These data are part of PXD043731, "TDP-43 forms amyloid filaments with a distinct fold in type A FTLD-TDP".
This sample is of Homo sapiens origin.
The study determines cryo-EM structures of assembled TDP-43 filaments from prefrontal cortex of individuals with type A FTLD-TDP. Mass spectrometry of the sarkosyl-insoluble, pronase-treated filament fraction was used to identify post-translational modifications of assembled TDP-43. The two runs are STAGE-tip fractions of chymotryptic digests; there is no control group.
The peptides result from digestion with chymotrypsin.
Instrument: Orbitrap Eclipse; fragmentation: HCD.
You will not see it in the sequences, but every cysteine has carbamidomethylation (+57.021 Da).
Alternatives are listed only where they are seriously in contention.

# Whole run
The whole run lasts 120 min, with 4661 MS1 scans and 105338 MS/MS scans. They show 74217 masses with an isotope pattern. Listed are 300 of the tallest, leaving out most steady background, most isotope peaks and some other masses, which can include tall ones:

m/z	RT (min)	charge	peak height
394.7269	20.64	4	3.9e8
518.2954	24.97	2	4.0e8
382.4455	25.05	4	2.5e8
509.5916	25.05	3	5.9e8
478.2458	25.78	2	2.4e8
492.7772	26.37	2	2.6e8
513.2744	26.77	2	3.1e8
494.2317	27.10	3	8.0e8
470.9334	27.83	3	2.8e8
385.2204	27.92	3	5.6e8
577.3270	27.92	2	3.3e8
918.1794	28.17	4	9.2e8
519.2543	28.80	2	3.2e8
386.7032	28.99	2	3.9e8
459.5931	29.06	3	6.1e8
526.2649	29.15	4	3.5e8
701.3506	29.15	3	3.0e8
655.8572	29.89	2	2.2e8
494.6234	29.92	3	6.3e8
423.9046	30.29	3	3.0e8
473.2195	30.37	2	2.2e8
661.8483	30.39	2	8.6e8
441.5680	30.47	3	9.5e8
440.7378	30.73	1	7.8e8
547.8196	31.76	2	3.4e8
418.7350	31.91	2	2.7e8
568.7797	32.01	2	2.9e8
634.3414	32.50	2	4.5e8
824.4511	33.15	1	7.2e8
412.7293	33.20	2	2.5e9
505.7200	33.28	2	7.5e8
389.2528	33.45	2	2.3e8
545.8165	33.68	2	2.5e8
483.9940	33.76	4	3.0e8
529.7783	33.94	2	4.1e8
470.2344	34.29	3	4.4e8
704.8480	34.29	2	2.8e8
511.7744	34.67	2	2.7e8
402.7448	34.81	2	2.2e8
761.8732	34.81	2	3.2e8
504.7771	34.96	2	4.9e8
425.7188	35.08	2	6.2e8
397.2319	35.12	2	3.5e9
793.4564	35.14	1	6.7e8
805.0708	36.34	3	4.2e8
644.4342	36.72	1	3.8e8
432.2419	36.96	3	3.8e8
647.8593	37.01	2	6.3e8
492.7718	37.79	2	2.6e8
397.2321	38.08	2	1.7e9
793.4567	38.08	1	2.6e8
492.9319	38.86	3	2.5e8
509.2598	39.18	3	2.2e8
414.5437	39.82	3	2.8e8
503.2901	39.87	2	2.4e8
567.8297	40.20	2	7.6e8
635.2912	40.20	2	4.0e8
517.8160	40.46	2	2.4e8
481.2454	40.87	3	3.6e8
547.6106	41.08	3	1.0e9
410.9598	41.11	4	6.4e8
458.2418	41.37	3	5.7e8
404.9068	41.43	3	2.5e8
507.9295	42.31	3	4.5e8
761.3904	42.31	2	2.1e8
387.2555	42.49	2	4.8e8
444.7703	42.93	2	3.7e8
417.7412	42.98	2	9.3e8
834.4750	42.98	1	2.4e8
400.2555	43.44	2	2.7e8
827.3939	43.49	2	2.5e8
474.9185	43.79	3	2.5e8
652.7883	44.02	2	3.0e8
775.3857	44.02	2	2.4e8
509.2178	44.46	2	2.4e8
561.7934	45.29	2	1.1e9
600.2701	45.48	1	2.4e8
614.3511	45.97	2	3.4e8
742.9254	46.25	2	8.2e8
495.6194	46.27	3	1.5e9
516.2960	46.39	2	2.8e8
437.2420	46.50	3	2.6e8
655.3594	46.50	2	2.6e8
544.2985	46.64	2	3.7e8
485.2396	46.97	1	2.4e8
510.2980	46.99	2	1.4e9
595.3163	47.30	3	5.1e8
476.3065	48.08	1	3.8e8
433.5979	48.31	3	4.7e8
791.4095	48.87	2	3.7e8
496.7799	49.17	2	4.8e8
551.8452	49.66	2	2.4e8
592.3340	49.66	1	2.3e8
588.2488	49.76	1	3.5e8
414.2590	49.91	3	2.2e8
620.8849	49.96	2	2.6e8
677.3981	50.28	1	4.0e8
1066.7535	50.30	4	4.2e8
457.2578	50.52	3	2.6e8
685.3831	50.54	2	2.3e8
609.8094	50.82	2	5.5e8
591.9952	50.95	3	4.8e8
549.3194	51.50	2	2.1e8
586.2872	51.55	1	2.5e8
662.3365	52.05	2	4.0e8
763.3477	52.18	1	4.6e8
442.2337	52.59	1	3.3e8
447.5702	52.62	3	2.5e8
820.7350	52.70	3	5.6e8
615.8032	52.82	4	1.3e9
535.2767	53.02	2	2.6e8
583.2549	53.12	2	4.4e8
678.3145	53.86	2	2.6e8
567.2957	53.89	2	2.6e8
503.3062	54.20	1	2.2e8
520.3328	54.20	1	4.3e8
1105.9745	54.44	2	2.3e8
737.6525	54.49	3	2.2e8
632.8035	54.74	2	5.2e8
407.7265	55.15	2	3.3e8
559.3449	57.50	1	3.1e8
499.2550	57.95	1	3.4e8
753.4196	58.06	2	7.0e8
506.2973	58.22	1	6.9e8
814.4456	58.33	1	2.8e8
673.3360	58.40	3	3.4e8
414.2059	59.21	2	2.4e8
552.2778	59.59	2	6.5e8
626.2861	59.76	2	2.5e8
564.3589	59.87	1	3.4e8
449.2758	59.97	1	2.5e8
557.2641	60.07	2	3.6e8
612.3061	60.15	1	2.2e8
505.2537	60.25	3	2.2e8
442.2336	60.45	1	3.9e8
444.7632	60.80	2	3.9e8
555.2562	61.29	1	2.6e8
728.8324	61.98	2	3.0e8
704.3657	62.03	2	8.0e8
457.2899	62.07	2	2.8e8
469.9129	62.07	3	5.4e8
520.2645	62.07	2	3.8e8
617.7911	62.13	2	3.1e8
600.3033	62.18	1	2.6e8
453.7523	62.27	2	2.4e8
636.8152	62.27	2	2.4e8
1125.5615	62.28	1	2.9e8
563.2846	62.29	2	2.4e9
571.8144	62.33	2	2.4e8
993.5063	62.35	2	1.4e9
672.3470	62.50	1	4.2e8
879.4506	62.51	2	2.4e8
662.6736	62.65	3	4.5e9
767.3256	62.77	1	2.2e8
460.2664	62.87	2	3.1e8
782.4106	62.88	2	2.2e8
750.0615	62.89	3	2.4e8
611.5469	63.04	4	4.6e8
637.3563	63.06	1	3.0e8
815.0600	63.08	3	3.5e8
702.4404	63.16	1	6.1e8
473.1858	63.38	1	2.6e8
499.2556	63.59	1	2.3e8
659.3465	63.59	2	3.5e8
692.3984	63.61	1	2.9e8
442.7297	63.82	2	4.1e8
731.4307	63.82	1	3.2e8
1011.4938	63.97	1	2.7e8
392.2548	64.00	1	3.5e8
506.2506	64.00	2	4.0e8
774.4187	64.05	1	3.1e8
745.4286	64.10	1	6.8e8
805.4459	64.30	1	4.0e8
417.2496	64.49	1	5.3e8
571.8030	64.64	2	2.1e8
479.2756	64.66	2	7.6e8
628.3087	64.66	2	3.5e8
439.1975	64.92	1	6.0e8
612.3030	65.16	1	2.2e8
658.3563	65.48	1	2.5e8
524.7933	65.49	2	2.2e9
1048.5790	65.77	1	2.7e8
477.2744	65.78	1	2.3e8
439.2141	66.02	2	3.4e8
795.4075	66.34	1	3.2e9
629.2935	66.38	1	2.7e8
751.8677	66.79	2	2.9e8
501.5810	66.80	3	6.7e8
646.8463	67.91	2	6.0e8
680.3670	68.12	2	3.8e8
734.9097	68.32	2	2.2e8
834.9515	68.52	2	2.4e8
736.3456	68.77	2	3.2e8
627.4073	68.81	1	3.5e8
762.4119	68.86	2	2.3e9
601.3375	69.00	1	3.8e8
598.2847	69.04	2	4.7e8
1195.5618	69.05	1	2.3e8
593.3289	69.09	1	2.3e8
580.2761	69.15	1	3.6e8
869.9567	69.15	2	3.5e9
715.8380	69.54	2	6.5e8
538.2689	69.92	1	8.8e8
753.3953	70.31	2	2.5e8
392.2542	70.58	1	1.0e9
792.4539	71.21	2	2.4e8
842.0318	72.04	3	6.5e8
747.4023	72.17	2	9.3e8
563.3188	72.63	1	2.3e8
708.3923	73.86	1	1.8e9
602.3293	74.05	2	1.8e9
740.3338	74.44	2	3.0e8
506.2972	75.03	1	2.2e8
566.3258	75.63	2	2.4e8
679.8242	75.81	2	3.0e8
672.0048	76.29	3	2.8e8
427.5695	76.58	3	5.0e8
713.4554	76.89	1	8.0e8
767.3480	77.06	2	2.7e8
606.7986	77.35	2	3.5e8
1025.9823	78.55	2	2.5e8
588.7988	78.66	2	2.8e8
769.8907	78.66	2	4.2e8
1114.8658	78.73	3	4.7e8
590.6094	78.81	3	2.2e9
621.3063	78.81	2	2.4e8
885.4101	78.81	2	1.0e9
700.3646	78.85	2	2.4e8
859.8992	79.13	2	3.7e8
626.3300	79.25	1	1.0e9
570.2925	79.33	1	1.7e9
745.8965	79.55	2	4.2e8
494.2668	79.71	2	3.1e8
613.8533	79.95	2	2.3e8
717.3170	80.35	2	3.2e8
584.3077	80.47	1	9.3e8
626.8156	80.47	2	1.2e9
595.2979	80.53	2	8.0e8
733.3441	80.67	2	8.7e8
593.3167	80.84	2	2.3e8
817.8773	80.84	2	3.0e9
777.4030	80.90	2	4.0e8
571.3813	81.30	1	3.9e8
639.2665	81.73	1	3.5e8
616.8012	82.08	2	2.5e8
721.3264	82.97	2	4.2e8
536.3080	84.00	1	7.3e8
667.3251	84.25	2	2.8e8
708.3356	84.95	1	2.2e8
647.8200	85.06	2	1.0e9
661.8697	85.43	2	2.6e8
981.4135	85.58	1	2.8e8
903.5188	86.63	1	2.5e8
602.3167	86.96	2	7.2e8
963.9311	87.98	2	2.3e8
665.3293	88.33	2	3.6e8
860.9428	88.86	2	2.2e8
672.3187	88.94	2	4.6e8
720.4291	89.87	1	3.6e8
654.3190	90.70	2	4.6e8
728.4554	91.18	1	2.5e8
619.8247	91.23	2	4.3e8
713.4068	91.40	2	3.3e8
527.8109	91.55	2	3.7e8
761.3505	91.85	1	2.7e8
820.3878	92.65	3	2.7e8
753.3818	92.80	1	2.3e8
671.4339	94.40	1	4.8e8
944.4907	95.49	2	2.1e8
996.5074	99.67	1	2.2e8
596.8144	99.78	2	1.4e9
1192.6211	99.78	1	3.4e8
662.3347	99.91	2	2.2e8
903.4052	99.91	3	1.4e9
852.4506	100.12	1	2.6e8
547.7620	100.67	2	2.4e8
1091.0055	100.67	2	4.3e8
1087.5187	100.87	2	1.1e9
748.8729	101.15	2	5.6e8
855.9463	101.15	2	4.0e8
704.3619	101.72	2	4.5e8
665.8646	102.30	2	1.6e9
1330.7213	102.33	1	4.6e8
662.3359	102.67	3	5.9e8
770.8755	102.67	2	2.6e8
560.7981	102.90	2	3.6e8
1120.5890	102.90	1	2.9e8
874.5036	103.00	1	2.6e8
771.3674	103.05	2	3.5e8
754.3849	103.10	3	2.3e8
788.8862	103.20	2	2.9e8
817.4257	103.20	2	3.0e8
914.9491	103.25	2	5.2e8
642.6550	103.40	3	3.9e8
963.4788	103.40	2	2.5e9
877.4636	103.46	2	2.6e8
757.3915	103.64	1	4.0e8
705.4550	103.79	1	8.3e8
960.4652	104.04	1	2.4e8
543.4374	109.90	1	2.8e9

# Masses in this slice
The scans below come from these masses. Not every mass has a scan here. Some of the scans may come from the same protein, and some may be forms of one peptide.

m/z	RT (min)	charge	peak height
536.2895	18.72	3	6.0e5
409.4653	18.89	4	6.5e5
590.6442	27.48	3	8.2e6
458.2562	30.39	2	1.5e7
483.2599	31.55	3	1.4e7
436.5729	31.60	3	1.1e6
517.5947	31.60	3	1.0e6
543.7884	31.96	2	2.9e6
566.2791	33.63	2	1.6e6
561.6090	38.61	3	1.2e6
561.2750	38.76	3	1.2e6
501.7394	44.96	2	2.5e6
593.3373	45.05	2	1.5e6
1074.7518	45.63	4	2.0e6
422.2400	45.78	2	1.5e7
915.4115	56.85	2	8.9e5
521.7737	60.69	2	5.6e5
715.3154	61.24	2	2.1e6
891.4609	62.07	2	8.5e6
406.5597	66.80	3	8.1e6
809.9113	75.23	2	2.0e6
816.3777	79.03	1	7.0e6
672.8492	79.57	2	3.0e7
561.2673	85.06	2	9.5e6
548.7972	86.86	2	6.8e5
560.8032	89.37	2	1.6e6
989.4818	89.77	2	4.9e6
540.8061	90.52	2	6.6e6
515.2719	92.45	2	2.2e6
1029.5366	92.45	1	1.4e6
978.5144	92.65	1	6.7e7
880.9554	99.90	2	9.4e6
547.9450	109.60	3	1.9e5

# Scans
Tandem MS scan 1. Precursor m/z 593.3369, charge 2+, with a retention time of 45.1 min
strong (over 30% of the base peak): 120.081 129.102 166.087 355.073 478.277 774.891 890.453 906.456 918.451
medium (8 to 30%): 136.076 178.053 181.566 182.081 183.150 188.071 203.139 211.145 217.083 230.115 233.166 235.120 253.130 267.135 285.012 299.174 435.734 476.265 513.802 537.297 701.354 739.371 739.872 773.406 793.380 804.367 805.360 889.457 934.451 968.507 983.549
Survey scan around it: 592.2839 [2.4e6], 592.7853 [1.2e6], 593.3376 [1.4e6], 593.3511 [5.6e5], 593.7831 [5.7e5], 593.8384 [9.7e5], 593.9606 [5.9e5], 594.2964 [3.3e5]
Proposed peptide: KCIGKDAPIAL
Confidence in the match: doubtful
Lower-ranked matches: -
Identified fragments:
203.139,y2
773.406,b7
435.734,b8++
983.549,b9

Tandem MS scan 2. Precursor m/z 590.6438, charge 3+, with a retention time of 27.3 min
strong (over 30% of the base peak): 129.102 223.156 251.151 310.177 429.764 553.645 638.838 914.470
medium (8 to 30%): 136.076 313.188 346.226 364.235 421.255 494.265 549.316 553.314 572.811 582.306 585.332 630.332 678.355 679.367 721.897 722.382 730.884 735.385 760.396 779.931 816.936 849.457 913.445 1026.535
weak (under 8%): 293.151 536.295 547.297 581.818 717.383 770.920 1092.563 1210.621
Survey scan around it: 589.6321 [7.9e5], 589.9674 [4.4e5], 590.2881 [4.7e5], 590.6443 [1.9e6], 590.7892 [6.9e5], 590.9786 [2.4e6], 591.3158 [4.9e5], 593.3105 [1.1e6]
Proposed peptide: HLLGQEGPKTTNPSKY
Confidence in the match: confident
Lower-ranked matches: -
Protein: Coatomer subunit gamma-1 (COPG1, Q9Y678)
Identified fragments:
310.177,y2
494.265,y4
1092.563,y10
760.396,y14++
816.936,y15++
251.151,b2
364.235,b3
421.255,b4
549.316,b5
678.355,b6
735.385,b7
581.818,b11++
638.838,b12++
730.884,b14++
293.151,y2-NH3
346.226,b3-H2O
572.811,b11-H2O++
630.332,b12-NH3++
223.156,a2
313.188,internal PSK
136.076,immonium Y

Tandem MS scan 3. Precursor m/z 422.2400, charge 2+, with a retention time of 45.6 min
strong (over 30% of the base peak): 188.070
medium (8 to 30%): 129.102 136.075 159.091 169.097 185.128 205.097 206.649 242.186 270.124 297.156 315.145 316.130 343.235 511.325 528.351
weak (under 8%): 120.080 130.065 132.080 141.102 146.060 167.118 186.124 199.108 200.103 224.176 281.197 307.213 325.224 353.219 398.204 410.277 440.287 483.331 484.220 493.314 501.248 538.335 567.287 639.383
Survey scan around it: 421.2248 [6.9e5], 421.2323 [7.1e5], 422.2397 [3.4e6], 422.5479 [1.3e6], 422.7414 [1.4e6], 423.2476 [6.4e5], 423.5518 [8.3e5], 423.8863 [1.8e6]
Proposed peptide: KLTPAQW
Confidence in the match: confident
Lower-ranked matches: -
Protein: Sphingosine 1-phosphate receptor 1 (S1PR1, P21453)
Identified fragments:
205.097,y1
501.248,y4
242.186,b2
343.235,b3
440.287,b4
511.325,b5
639.383,b6
315.145,y2-H2O
316.130,y2-NH3
484.220,y4-NH3
224.176,b2-H2O
325.224,b3-H2O
493.314,b5-H2O
483.331,a5
297.156,internal PAQ
398.204,internal TPAQ
159.091,immonium W

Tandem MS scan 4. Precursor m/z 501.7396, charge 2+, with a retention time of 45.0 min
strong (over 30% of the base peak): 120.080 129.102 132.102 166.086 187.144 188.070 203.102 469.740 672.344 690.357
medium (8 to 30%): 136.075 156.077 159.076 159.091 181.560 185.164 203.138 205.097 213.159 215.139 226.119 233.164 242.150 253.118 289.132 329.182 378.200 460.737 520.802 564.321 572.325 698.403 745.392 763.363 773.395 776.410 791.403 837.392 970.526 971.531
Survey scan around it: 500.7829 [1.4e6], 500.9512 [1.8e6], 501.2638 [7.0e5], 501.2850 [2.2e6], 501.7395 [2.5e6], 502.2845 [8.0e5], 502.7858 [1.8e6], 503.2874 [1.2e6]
Proposed peptide: FLREGSM(+15.99)F
Confidence in the match: tentative
Lower-ranked matches: -
Protein: Sphingosine 1-phosphate receptor 1 (S1PR1, P21453) (or a close relative), if the peptide is right
Identified fragments:
166.086,y1
690.357,b6
837.392,b7
791.403,y7-CH4SO
672.344,b6-H2O
773.395,b7-CH4SO
233.164,a2
469.740,prec-CH4SO++
120.080,immonium F

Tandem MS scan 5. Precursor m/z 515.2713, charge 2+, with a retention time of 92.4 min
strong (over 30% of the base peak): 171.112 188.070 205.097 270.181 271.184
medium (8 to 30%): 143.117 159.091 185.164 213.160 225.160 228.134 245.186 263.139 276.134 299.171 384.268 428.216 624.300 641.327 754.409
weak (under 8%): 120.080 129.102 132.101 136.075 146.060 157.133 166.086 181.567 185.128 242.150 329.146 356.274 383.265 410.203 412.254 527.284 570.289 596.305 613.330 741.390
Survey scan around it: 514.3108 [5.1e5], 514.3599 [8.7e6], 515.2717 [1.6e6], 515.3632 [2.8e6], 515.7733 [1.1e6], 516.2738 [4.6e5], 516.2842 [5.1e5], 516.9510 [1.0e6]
Proposed peptide: LAGADVNLAW
Confidence in the match: confident
Lower-ranked matches: -
Protein: ATP-binding cassette sub-family F member 3 (ABCF3, Q9NUQ8)
Identified fragments:
205.097,y1
276.134,y2
185.128,b2
242.150,b3
428.216,b5
527.284,b6
641.327,b7
754.409,b8
410.203,b5-H2O
624.300,b7-NH3
157.133,a2
613.330,a7
299.171,internal NLA
329.146,internal DVN
159.091,immonium W

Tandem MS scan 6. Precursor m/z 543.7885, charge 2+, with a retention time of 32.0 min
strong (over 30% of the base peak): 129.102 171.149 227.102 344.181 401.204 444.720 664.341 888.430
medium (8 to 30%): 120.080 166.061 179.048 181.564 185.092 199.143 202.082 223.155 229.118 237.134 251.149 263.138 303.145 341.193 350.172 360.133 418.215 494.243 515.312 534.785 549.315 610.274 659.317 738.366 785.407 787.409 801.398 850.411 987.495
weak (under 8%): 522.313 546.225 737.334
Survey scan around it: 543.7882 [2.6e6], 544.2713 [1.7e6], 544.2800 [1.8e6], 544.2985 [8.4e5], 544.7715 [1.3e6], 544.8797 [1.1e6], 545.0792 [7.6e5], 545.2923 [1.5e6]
Proposed peptide: VVSHDRNFL
Confidence in the match: confident
Lower-ranked matches: -
Protein: ATP-binding cassette sub-family F member 3 (ABCF3, Q9NUQ8)
Identified fragments:
549.315,y4
664.341,y5
801.398,y6
401.204,y6++
888.430,y7
444.720,y7++
987.495,y8
199.143,b2
171.149,a2
534.785,prec-H2O++
120.080,immonium F

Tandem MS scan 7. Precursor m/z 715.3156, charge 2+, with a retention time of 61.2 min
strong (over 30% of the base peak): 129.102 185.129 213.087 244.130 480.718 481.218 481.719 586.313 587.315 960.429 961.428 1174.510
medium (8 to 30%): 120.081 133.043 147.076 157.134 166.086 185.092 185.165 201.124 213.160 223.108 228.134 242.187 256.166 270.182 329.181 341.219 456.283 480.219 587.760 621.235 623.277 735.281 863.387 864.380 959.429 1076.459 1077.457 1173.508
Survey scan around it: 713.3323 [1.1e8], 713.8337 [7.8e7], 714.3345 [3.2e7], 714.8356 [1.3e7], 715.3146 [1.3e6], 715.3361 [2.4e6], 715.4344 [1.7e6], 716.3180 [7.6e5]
Proposed peptide: LKPTFCDNCAGF
Confidence in the match: leaning
Lower-ranked matches: -
Protein: RAS guanyl-releasing protein 1 (RASGRP1, O95267), if the peptide is right
Identified fragments:
166.086,y1
223.108,y2
242.187,b2
959.429,b8-NH3
480.219,b8-NH3++
120.081,immonium F
133.043,immonium C(cam)

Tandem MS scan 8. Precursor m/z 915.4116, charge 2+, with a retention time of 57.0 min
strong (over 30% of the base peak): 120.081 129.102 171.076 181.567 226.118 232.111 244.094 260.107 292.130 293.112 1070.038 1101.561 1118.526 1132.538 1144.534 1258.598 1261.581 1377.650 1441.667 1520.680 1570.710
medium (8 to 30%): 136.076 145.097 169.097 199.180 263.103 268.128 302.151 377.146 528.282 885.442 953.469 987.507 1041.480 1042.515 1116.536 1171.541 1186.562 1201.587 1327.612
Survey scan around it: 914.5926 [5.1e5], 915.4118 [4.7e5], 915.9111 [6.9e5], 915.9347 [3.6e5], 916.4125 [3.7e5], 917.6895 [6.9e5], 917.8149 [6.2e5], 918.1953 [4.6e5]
Proposed peptide: VCEGGGVTRVEGGFDQY
Confidence in the match: confident
Lower-ranked matches: -
Protein: ATP-binding cassette sub-family F member 3 (ABCF3, Q9NUQ8)
Identified fragments:
1171.541,y10
1327.612,y12
1441.667,y14
1570.710,y15
260.107,b2
1144.534,b11
1258.598,b13
1520.680,b15
292.130,y2-H2O
293.112,y2-NH3
232.111,a2
244.094,internal EGG
377.146,internal GGFD
120.081,immonium F
136.076,immonium Y

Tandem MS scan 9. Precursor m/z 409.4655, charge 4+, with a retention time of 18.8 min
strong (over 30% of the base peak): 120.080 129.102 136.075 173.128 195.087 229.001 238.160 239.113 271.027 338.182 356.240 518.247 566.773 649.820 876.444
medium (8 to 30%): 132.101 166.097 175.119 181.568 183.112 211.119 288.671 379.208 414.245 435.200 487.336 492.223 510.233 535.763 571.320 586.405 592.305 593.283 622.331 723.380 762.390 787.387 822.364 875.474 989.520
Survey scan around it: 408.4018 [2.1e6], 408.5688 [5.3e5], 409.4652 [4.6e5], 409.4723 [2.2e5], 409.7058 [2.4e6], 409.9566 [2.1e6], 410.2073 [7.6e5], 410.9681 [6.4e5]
Proposed peptide: ARKFPGRPEEEYR
Confidence in the match: confident
Lower-ranked matches: -
Protein: ATP-binding cassette sub-family F member 3 (ABCF3, Q9NUQ8)
Identified fragments:
175.119,y1
338.182,y2
822.364,y6
518.247,y8++
566.773,y9++
356.240,b3
211.119,b2-NH3
120.080,immonium F
136.075,immonium Y

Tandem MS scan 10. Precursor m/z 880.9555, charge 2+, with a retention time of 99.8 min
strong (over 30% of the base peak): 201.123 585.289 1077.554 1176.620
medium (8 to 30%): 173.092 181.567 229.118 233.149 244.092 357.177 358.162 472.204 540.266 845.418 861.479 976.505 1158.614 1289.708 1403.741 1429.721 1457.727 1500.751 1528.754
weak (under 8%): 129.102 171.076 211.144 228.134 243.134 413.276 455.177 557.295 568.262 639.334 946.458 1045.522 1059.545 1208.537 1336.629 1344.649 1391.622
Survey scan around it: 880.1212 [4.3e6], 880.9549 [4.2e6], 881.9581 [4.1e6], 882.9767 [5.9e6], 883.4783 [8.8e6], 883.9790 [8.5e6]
Proposed peptide: DLENLVTDSNRSIATL
Confidence in the match: confident
Lower-ranked matches: -
Protein: Coatomer subunit gamma-1 (COPG1, Q9Y678)
Identified fragments:
233.149,y2
861.479,y8
976.505,y9
1077.554,y10
1176.620,y11
1289.708,y12
1403.741,y13
229.118,b2
358.162,b3
472.204,b4
585.289,b5
1344.649,b12
1457.727,b13
1528.754,b14
1059.545,y10-H2O
1158.614,y11-H2O
455.177,b4-NH3
568.262,b5-NH3
201.123,a2
557.295,a5
1429.721,a13
173.092,internal AT
228.134,internal NL
243.134,internal LE
244.092,internal EN
357.177,internal LEN

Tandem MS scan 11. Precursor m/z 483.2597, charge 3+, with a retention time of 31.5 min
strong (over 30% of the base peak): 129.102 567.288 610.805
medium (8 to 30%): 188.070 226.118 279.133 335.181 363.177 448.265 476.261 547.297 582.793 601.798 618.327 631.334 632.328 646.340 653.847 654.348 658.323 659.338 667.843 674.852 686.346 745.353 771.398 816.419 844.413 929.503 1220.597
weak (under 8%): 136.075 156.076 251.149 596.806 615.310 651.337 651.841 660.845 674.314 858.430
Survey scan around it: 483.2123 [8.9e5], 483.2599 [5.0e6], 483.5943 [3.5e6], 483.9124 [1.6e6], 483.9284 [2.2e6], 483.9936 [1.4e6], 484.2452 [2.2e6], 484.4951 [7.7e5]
Proposed peptide: KVEKM(+15.99)IDPKACL
Confidence in the match: tentative
Lower-ranked matches: -
Protein: Serpin B5 (SERPINB5, P36952), if the peptide is right
Identified fragments:
816.419,y7
1220.597,y10
610.805,y10++
601.798,y10-H2O++
651.337,y11-H2O++
615.310,b5-NH3
651.841,y11-H2O++ isotope

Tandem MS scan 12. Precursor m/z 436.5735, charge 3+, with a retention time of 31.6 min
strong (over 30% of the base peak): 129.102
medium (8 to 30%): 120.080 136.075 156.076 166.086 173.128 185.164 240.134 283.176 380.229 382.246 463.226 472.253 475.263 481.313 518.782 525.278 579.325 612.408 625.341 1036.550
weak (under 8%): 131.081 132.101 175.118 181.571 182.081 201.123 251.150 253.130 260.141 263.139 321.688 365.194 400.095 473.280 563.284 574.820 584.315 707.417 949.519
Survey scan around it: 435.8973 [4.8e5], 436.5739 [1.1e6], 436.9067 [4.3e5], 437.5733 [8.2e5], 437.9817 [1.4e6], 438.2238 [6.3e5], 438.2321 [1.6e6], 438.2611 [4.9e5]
Proposed peptide: ASLSGGQKSRVAF
Confidence in the match: fairly confident
Lower-ranked matches: -
Protein: ATP-binding cassette sub-family F member 3 (ABCF3, Q9NUQ8)
Identified fragments:
166.086,y1
579.325,y5
707.417,y6
949.519,y9
475.263,y9++
1036.550,y10
518.782,y10++
365.194,b8++
131.081,a2
120.080,immonium F

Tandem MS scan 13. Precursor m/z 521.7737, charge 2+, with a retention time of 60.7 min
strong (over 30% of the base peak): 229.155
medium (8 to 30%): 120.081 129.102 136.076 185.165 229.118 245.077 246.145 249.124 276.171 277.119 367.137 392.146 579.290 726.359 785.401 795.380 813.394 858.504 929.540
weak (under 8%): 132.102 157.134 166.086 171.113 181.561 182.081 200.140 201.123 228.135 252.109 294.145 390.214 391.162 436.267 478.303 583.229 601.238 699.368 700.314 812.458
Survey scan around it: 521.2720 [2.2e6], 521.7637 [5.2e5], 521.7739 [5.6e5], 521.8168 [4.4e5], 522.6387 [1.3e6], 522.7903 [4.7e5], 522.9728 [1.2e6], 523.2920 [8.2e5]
Proposed peptide: LVNHDFSPL isolated at M+1
Confidence in the match: confident
Lower-ranked matches: -
Protein: ER lumen protein-retaining receptor 2 (KDELR2, P33947)
Identified fragments:
132.102,y1
229.155,y2
579.290,b5
726.359,b6
813.394,b7
795.380,b7-H2O
185.165,a2
785.401,a7
252.109,internal NH
367.137,internal NHD
120.081,immonium F

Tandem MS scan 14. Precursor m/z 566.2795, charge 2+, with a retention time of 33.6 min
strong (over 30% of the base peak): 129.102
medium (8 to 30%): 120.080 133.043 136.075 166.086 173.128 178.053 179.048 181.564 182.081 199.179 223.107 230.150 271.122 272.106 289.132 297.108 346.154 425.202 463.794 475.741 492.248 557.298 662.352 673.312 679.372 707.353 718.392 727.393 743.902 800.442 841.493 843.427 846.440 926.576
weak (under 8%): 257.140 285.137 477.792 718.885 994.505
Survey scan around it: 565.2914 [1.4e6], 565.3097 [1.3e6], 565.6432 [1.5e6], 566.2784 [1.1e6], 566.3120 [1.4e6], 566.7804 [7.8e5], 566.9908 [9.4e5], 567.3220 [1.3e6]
Proposed peptide: CKGIFTKDY
Confidence in the match: confident
Lower-ranked matches: -
Protein: Ras-related protein Rab-23 (RAB23, Q9ULC3)
Identified fragments:
182.081,y1
297.108,y2
425.202,y3
673.312,y5
843.427,y7
289.132,b2
346.154,b3
707.353,b6
475.741,b8++
271.122,b2-H2O
272.106,b2-NH3
133.043,a1
492.248,internal FTKD
120.080,immonium F
136.075,immonium Y

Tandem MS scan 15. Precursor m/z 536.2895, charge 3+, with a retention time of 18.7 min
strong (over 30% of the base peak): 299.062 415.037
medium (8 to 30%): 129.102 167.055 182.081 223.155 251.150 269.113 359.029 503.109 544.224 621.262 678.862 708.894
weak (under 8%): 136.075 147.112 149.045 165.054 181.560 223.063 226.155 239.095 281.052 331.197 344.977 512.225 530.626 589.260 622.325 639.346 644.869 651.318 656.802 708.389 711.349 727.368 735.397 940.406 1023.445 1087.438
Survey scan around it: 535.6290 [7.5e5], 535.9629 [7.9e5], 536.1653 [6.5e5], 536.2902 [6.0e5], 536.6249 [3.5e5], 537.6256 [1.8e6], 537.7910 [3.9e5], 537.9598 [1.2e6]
Relative to scan 2, the neutral mass is about 163.06 Da lighter. Shared peaks include scan 2's b2. Shifted by that mass, divided by the ion's charge: scan 2's y2 to 147.112 (y1 here), y4 to 331.197 (y3 here), y14++ to 678.862 (y13++ here), y15++ to 735.397 (y14++ here).
Proposed peptide: HLLGQEGPKTTNPSK
Confidence in the match: fairly confident
Lower-ranked matches: -
Protein: Coatomer subunit gamma-1 (COPG1, Q9Y678)
Identified fragments:
147.112,y1
331.197,y3
622.325,y12++
678.862,y13++
735.397,y14++
251.150,b2
129.102,y1-H2O
223.155,a2

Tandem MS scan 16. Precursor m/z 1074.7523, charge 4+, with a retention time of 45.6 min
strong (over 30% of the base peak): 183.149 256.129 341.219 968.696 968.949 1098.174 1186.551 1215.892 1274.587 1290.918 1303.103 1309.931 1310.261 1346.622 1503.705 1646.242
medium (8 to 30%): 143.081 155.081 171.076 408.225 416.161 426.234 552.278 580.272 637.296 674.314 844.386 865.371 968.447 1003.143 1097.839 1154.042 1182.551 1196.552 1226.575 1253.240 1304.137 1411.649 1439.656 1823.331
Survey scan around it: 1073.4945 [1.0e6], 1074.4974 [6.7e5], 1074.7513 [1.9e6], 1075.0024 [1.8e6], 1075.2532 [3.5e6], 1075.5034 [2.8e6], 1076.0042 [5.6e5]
Proposed peptide: not identified

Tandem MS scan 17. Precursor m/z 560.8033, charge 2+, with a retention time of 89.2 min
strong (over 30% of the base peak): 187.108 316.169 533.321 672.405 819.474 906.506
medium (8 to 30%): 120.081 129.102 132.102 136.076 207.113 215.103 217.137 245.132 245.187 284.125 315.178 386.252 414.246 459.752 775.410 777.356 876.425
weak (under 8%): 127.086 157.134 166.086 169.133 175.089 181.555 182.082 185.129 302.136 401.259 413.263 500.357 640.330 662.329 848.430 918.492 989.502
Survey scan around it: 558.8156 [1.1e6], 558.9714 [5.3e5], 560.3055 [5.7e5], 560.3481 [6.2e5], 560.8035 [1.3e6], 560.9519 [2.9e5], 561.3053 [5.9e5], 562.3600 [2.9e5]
Proposed peptide: DVSFGDRVLL
Confidence in the match: confident
Lower-ranked matches: -
Protein: ATP-binding cassette sub-family F member 3 (ABCF3, Q9NUQ8)
Identified fragments:
132.102,y1
245.187,y2
500.357,y4
672.405,y6
819.474,y7
906.506,y8
215.103,b2
302.136,b3
777.356,b7
876.425,b8
989.502,b9
284.125,b3-H2O
187.108,a2
848.430,a8
120.081,immonium F

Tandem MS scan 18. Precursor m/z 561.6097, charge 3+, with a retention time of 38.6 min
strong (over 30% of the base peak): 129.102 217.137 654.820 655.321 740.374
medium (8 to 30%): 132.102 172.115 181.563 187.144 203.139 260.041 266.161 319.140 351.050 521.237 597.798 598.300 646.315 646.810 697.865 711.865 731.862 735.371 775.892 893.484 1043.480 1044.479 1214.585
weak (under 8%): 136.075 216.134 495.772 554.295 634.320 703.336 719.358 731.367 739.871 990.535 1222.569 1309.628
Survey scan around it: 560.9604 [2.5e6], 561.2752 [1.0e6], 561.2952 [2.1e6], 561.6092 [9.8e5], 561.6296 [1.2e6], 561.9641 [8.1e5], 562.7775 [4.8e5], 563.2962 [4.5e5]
Proposed peptide: MISKTGEAETITTHY isolated at M+1
Confidence in the match: confident
Lower-ranked matches: -
Protein: ER lumen protein-retaining receptor 2 (KDELR2, P33947) (or a close relative)
Identified fragments:
319.140,y2
521.237,y4
634.320,y5
735.371,y6
1222.569,y11
719.358,y13++
775.892,y14++
217.137,a2
136.075,immonium Y

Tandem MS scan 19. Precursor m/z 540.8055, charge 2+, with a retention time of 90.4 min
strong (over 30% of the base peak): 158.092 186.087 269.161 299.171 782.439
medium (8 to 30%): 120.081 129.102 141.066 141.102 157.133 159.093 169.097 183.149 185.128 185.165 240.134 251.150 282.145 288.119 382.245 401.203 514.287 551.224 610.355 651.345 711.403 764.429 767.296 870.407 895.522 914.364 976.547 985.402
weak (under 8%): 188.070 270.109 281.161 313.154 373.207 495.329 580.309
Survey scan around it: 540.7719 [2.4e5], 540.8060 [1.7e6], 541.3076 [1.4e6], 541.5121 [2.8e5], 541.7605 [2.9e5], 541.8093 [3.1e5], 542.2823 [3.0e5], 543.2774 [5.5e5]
Proposed peptide: NAIATDIIHL
Confidence in the match: confident
Lower-ranked matches: -
Protein: ATP-binding cassette sub-family F member 3 (ABCF3, Q9NUQ8)
Identified fragments:
269.161,y2
382.245,y3
495.329,y4
610.355,y5
711.403,y6
782.439,y7
895.522,y8
186.087,b2
299.171,b3
251.150,y2-H2O
764.429,y7-H2O
281.161,b3-H2O
282.145,b3-NH3
158.092,a2
157.133,internal AI-CO
185.128,internal AI
270.109,internal ATD-H2O
288.119,internal ATD
401.203,internal IATD

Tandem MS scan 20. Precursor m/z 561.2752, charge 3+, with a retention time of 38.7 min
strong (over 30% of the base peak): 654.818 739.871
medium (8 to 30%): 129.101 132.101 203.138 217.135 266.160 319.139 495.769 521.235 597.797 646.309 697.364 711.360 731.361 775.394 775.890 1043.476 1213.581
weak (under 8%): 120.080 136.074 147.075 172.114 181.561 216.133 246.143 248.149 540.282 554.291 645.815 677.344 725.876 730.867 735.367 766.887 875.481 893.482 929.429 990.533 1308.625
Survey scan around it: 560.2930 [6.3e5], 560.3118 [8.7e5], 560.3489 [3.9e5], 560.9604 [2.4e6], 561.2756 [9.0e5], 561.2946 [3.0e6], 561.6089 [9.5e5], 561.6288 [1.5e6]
Proposed peptide: MISKTGEAETITTHY
Confidence in the match: fairly confident
Lower-ranked matches: -
Protein: ER lumen protein-retaining receptor 2 (KDELR2, P33947) (or a close relative)
Identified fragments:
319.139,y2
521.235,y4
735.367,y6
775.890,y14++
766.887,y14-H2O++
929.429,b9-H2O
217.135,a2
136.074,immonium Y

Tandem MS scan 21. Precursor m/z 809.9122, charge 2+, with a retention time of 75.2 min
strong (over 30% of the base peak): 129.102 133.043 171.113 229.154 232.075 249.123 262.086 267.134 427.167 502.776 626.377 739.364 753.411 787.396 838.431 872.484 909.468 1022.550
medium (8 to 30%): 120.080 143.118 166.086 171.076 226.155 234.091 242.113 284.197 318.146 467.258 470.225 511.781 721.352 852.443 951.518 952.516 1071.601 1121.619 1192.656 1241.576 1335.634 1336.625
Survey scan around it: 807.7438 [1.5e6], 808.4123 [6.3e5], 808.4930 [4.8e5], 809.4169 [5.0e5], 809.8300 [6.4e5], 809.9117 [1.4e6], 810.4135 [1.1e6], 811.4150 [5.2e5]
Proposed peptide: VALPKEDPTAVACTF
Confidence in the match: confident
Lower-ranked matches: -
Protein: Coatomer subunit gamma-1 (COPG1, Q9Y678)
Identified fragments:
166.086,y1
267.134,y2
427.167,y3
1335.634,y12
171.113,b2
284.197,b3
753.411,b7
951.518,b9
1022.550,b10
511.781,b10++
1121.619,b11
1192.656,b12
249.123,y2-H2O
467.258,b9-H2O++
502.776,b10-H2O++
143.118,a2
226.155,internal PK
232.075,internal AC
234.091,internal CT-CO
262.086,internal CT
470.225,internal PKED
120.080,immonium F
133.043,immonium C(cam)
952.516,b9 isotope

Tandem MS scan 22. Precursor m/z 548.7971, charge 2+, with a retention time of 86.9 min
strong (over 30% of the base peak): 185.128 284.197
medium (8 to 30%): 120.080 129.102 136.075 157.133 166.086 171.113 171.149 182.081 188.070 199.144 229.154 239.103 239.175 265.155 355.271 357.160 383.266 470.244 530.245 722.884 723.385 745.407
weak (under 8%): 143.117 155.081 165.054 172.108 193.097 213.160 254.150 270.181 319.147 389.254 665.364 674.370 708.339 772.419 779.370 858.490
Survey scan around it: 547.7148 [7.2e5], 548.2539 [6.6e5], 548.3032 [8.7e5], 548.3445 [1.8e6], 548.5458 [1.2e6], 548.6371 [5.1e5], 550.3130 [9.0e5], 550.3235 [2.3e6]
Proposed peptide: KFLPGMAIGY
Confidence in the match: fairly confident
Lower-ranked matches: -
Protein: Spermidine synthase (SRM, P19623)
Identified fragments:
182.081,y1
239.103,y2
708.339,y7
389.254,b3
674.370,b6
745.407,b7
858.490,b8
120.080,immonium F
136.075,immonium Y

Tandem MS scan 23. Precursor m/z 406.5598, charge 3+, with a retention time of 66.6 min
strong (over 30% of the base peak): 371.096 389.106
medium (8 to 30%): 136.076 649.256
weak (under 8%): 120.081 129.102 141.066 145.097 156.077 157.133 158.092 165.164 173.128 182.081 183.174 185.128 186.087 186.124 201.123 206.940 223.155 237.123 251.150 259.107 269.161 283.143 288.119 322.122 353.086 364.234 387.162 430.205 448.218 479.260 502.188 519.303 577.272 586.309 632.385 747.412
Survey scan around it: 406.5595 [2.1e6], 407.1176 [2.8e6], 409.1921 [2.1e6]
Compared with scan 19, this peptide measures about 137.06 Da heavier. Recurring here: that scan's b2. Moved by the same mass: that scan's y3 to 519.303 (y4 here), y4 to 632.385 (y5 here), y5 to 747.412 (y6 here).
Proposed peptide: NAIATDIIHLH
Confidence in the match: fairly confident
Lower-ranked matches: -
Protein: ATP-binding cassette sub-family F member 3 (ABCF3, Q9NUQ8)
Identified fragments:
156.077,y1
269.161,y2
519.303,y4
632.385,y5
747.412,y6
186.087,b2
251.150,y2-H2O
158.092,a2

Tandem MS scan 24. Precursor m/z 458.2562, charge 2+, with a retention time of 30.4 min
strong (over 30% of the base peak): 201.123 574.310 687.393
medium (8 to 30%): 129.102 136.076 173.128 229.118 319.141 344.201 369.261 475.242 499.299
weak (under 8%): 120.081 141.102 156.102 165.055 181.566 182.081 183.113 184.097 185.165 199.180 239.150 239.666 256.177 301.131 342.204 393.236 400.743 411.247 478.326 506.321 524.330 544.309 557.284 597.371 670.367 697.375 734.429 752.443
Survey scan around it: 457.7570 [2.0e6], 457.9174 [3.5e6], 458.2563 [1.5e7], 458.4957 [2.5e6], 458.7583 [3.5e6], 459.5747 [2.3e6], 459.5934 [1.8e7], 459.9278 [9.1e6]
Proposed peptide: DIIVRHY
Confidence in the match: confident
Lower-ranked matches: -
Protein: Sphingosine 1-phosphate receptor 1 (S1PR1, P21453)
Identified fragments:
182.081,y1
319.141,y2
475.242,y3
574.310,y4
687.393,y5
344.201,y5++
400.743,y6++
229.118,b2
342.204,b3
597.371,b5
734.429,b6
301.131,y2-H2O
557.284,y4-NH3
670.367,y5-NH3
201.123,a2
256.177,internal VR
369.261,internal IVR
393.236,internal VRH
506.321,internal IVRH
136.076,immonium Y

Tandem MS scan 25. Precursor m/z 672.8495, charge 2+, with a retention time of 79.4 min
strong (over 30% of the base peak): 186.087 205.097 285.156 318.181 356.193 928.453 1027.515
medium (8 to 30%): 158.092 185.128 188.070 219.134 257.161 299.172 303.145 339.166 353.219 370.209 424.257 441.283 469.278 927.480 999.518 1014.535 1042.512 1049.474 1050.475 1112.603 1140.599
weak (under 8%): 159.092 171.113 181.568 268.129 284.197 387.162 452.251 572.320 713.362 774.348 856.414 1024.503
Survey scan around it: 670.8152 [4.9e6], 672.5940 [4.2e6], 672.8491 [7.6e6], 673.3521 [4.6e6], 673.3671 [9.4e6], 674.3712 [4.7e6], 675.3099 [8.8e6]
Proposed peptide: NLVRDDGSAVIW
Confidence in the match: fairly confident
Lower-ranked matches: -
Protein: Coactosin-like protein (COTL1, Q14019)
Identified fragments:
205.097,y1
318.181,y2
713.362,b6
928.453,b9
1027.515,b10
1140.599,b11
999.518,a10
1112.603,a11
284.197,internal AVI
387.162,internal RDD
159.092,immonium W

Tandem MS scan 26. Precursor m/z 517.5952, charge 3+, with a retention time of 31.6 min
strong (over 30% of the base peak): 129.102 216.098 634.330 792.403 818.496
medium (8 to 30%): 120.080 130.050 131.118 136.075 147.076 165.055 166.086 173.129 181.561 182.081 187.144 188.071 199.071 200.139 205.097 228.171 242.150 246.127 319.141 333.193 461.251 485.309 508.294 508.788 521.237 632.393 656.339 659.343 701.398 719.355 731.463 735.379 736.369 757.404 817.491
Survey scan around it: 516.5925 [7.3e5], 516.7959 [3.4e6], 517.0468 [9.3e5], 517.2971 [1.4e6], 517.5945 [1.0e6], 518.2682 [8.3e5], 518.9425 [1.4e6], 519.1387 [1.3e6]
Relative to scan 20, this peptide measures about 131.04 Da lighter. Shared peaks include scan 20's y2, y4 and y6.
Proposed peptide: ISKTGEAETITTHY
Confidence in the match: fairly confident
Lower-ranked matches: -
Protein: ER lumen protein-retaining receptor 2 (KDELR2, P33947) (or a close relative)
Identified fragments:
182.081,y1
319.141,y2
521.237,y4
634.330,y5
735.379,y6
719.355,y13++
173.129,a2
136.075,immonium Y

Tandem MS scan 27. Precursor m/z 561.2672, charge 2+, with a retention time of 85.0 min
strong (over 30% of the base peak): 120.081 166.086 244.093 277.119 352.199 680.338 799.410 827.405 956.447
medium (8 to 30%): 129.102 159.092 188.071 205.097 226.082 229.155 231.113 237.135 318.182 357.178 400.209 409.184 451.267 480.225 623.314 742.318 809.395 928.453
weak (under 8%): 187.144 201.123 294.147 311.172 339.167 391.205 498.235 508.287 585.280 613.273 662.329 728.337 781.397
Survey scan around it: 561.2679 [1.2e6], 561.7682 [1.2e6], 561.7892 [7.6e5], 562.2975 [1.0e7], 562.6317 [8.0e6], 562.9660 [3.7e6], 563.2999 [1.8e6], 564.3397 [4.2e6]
Proposed peptide: TLHVGDGFEF
Confidence in the match: confident
Lower-ranked matches: -
Protein: Spermidine synthase (SRM, P19623)
Identified fragments:
166.086,y1
352.199,b3
451.267,b4
508.287,b5
623.314,b6
680.338,b7
827.405,b8
956.447,b9
277.119,y2-H2O
662.329,b7-H2O
809.395,b8-H2O
187.144,a2
799.410,a8
928.453,a9
205.097,internal GF
237.135,internal HV
409.184,internal HVGD
120.081,immonium F

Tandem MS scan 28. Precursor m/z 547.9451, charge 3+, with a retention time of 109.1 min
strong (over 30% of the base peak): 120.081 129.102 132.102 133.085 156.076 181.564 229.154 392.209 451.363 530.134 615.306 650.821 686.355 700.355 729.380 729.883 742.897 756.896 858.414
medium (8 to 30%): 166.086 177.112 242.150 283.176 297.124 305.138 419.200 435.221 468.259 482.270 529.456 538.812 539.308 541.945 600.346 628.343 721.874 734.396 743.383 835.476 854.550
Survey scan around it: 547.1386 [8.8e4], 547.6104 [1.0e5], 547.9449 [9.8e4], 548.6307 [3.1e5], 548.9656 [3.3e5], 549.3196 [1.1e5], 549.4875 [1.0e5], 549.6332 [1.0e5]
Proposed peptide: no reliable match

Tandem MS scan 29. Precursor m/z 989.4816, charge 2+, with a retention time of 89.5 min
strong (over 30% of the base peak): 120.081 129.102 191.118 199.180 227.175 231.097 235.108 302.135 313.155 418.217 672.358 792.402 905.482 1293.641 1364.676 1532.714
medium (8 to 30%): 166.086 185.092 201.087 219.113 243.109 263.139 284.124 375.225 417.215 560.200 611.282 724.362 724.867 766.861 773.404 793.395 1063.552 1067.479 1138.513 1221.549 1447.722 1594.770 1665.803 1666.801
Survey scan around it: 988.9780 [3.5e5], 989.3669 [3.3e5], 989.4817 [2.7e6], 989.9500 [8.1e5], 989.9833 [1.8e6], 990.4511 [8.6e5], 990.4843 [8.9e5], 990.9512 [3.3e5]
Proposed peptide: LINQGEHLGTTEATEAFF
Confidence in the match: confident
Lower-ranked matches: -
Protein: Coatomer subunit gamma-1 (COPG1, Q9Y678)
Identified fragments:
166.086,y1
313.155,y2
227.175,b2
792.402,b7
905.482,b8
1063.552,b10
1293.641,b12
1364.676,b13
1594.770,b15
1665.803,b16
1447.722,b14-H2O
724.362,b14-H2O++
199.180,a2
191.118,internal AF-CO
201.087,internal EA
219.113,internal AF
231.097,internal TE
243.109,internal NQ
284.124,internal TEA-H2O
302.135,internal TEA
120.081,immonium F
724.867,b14-H2O++ isotope
1666.801,b16 isotope

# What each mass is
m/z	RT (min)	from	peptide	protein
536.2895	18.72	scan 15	HLLGQEGPKTTNPSK	COPG1
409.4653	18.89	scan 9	ARKFPGRPEEEYR	ABCF3
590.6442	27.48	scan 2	HLLGQEGPKTTNPSKY	COPG1
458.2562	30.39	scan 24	DIIVRHY	S1PR1
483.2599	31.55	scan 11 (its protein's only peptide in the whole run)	KVEKM(+15.99)IDPKACL (only a guess)	SERPINB5, if the peptide is right (rests on one peptide)
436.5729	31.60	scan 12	ASLSGGQKSRVAF	ABCF3
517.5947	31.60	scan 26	ISKTGEAETITTHY	KDELR2 (or a close relative)
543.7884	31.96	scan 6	VVSHDRNFL	ABCF3
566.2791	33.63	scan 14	CKGIFTKDY	RAB23
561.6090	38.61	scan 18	MISKTGEAETITTHY isolated at M+1	KDELR2 (or a close relative)
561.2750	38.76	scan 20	MISKTGEAETITTHY	KDELR2 (or a close relative)
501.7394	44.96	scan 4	FLREGSM(+15.99)F (uncertain)	S1PR1 (or a close relative), if the peptide is right
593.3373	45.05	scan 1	KCIGKDAPIAL (only a guess)	-
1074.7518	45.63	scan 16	no label	-
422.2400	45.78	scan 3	KLTPAQW	S1PR1
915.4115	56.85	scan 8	VCEGGGVTRVEGGFDQY	ABCF3
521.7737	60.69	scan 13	LVNHDFSPL isolated at M+1	KDELR2
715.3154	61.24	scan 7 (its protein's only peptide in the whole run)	LKPTFCDNCAGF (uncertain)	RASGRP1, if the peptide is right (rests on one peptide)
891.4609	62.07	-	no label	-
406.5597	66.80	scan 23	NAIATDIIHLH	ABCF3
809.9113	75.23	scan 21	VALPKEDPTAVACTF	COPG1
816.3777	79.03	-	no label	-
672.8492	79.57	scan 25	NLVRDDGSAVIW	COTL1
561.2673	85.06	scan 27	TLHVGDGFEF	SRM
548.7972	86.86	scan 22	KFLPGMAIGY	SRM
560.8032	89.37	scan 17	DVSFGDRVLL	ABCF3
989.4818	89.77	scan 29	LINQGEHLGTTEATEAFF	COPG1
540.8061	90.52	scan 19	NAIATDIIHL	ABCF3
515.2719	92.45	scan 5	LAGADVNLAW	ABCF3
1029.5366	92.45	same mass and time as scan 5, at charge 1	LAGADVNLAW	ABCF3
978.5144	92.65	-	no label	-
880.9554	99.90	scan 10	DLENLVTDSNRSIATL	COPG1
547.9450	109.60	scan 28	no label	-

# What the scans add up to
- Scans 2, 10, 15, 21 and 29: 5 peptides of Coatomer subunit gamma-1 (COPG1, Q9Y678). These scans cover residues 54-71, 328-343, 457-472 and 710-724 of its 874 residues.
- Scans 3 and 24: 2 peptides of Sphingosine 1-phosphate receptor 1 (S1PR1, P21453). These scans cover residues 23-29 and 111-117 of its 382 residues. Scan 4 may belong here too.
- Scans 5, 6, 8, 9, 12, 17, 19 and 23: 8 peptides of ATP-binding cassette sub-family F member 3 (ABCF3, Q9NUQ8). These scans cover residues 184-202, 379-398, 579-591, 609-621 and 679-695 of its 709 residues.
- Scans 13, 18, 20 and 26: 3 peptides of ER lumen protein-retaining receptor 2 (KDELR2, P33947). These scans cover residues 108-116 and 137-151 of its 212 residues. 2 of the peptides could also come from a close relative.
- Scans 22 and 27: 2 peptides of Spermidine synthase (SRM, P19623). These scans cover residues 135-144 and 150-159 of its 302 residues.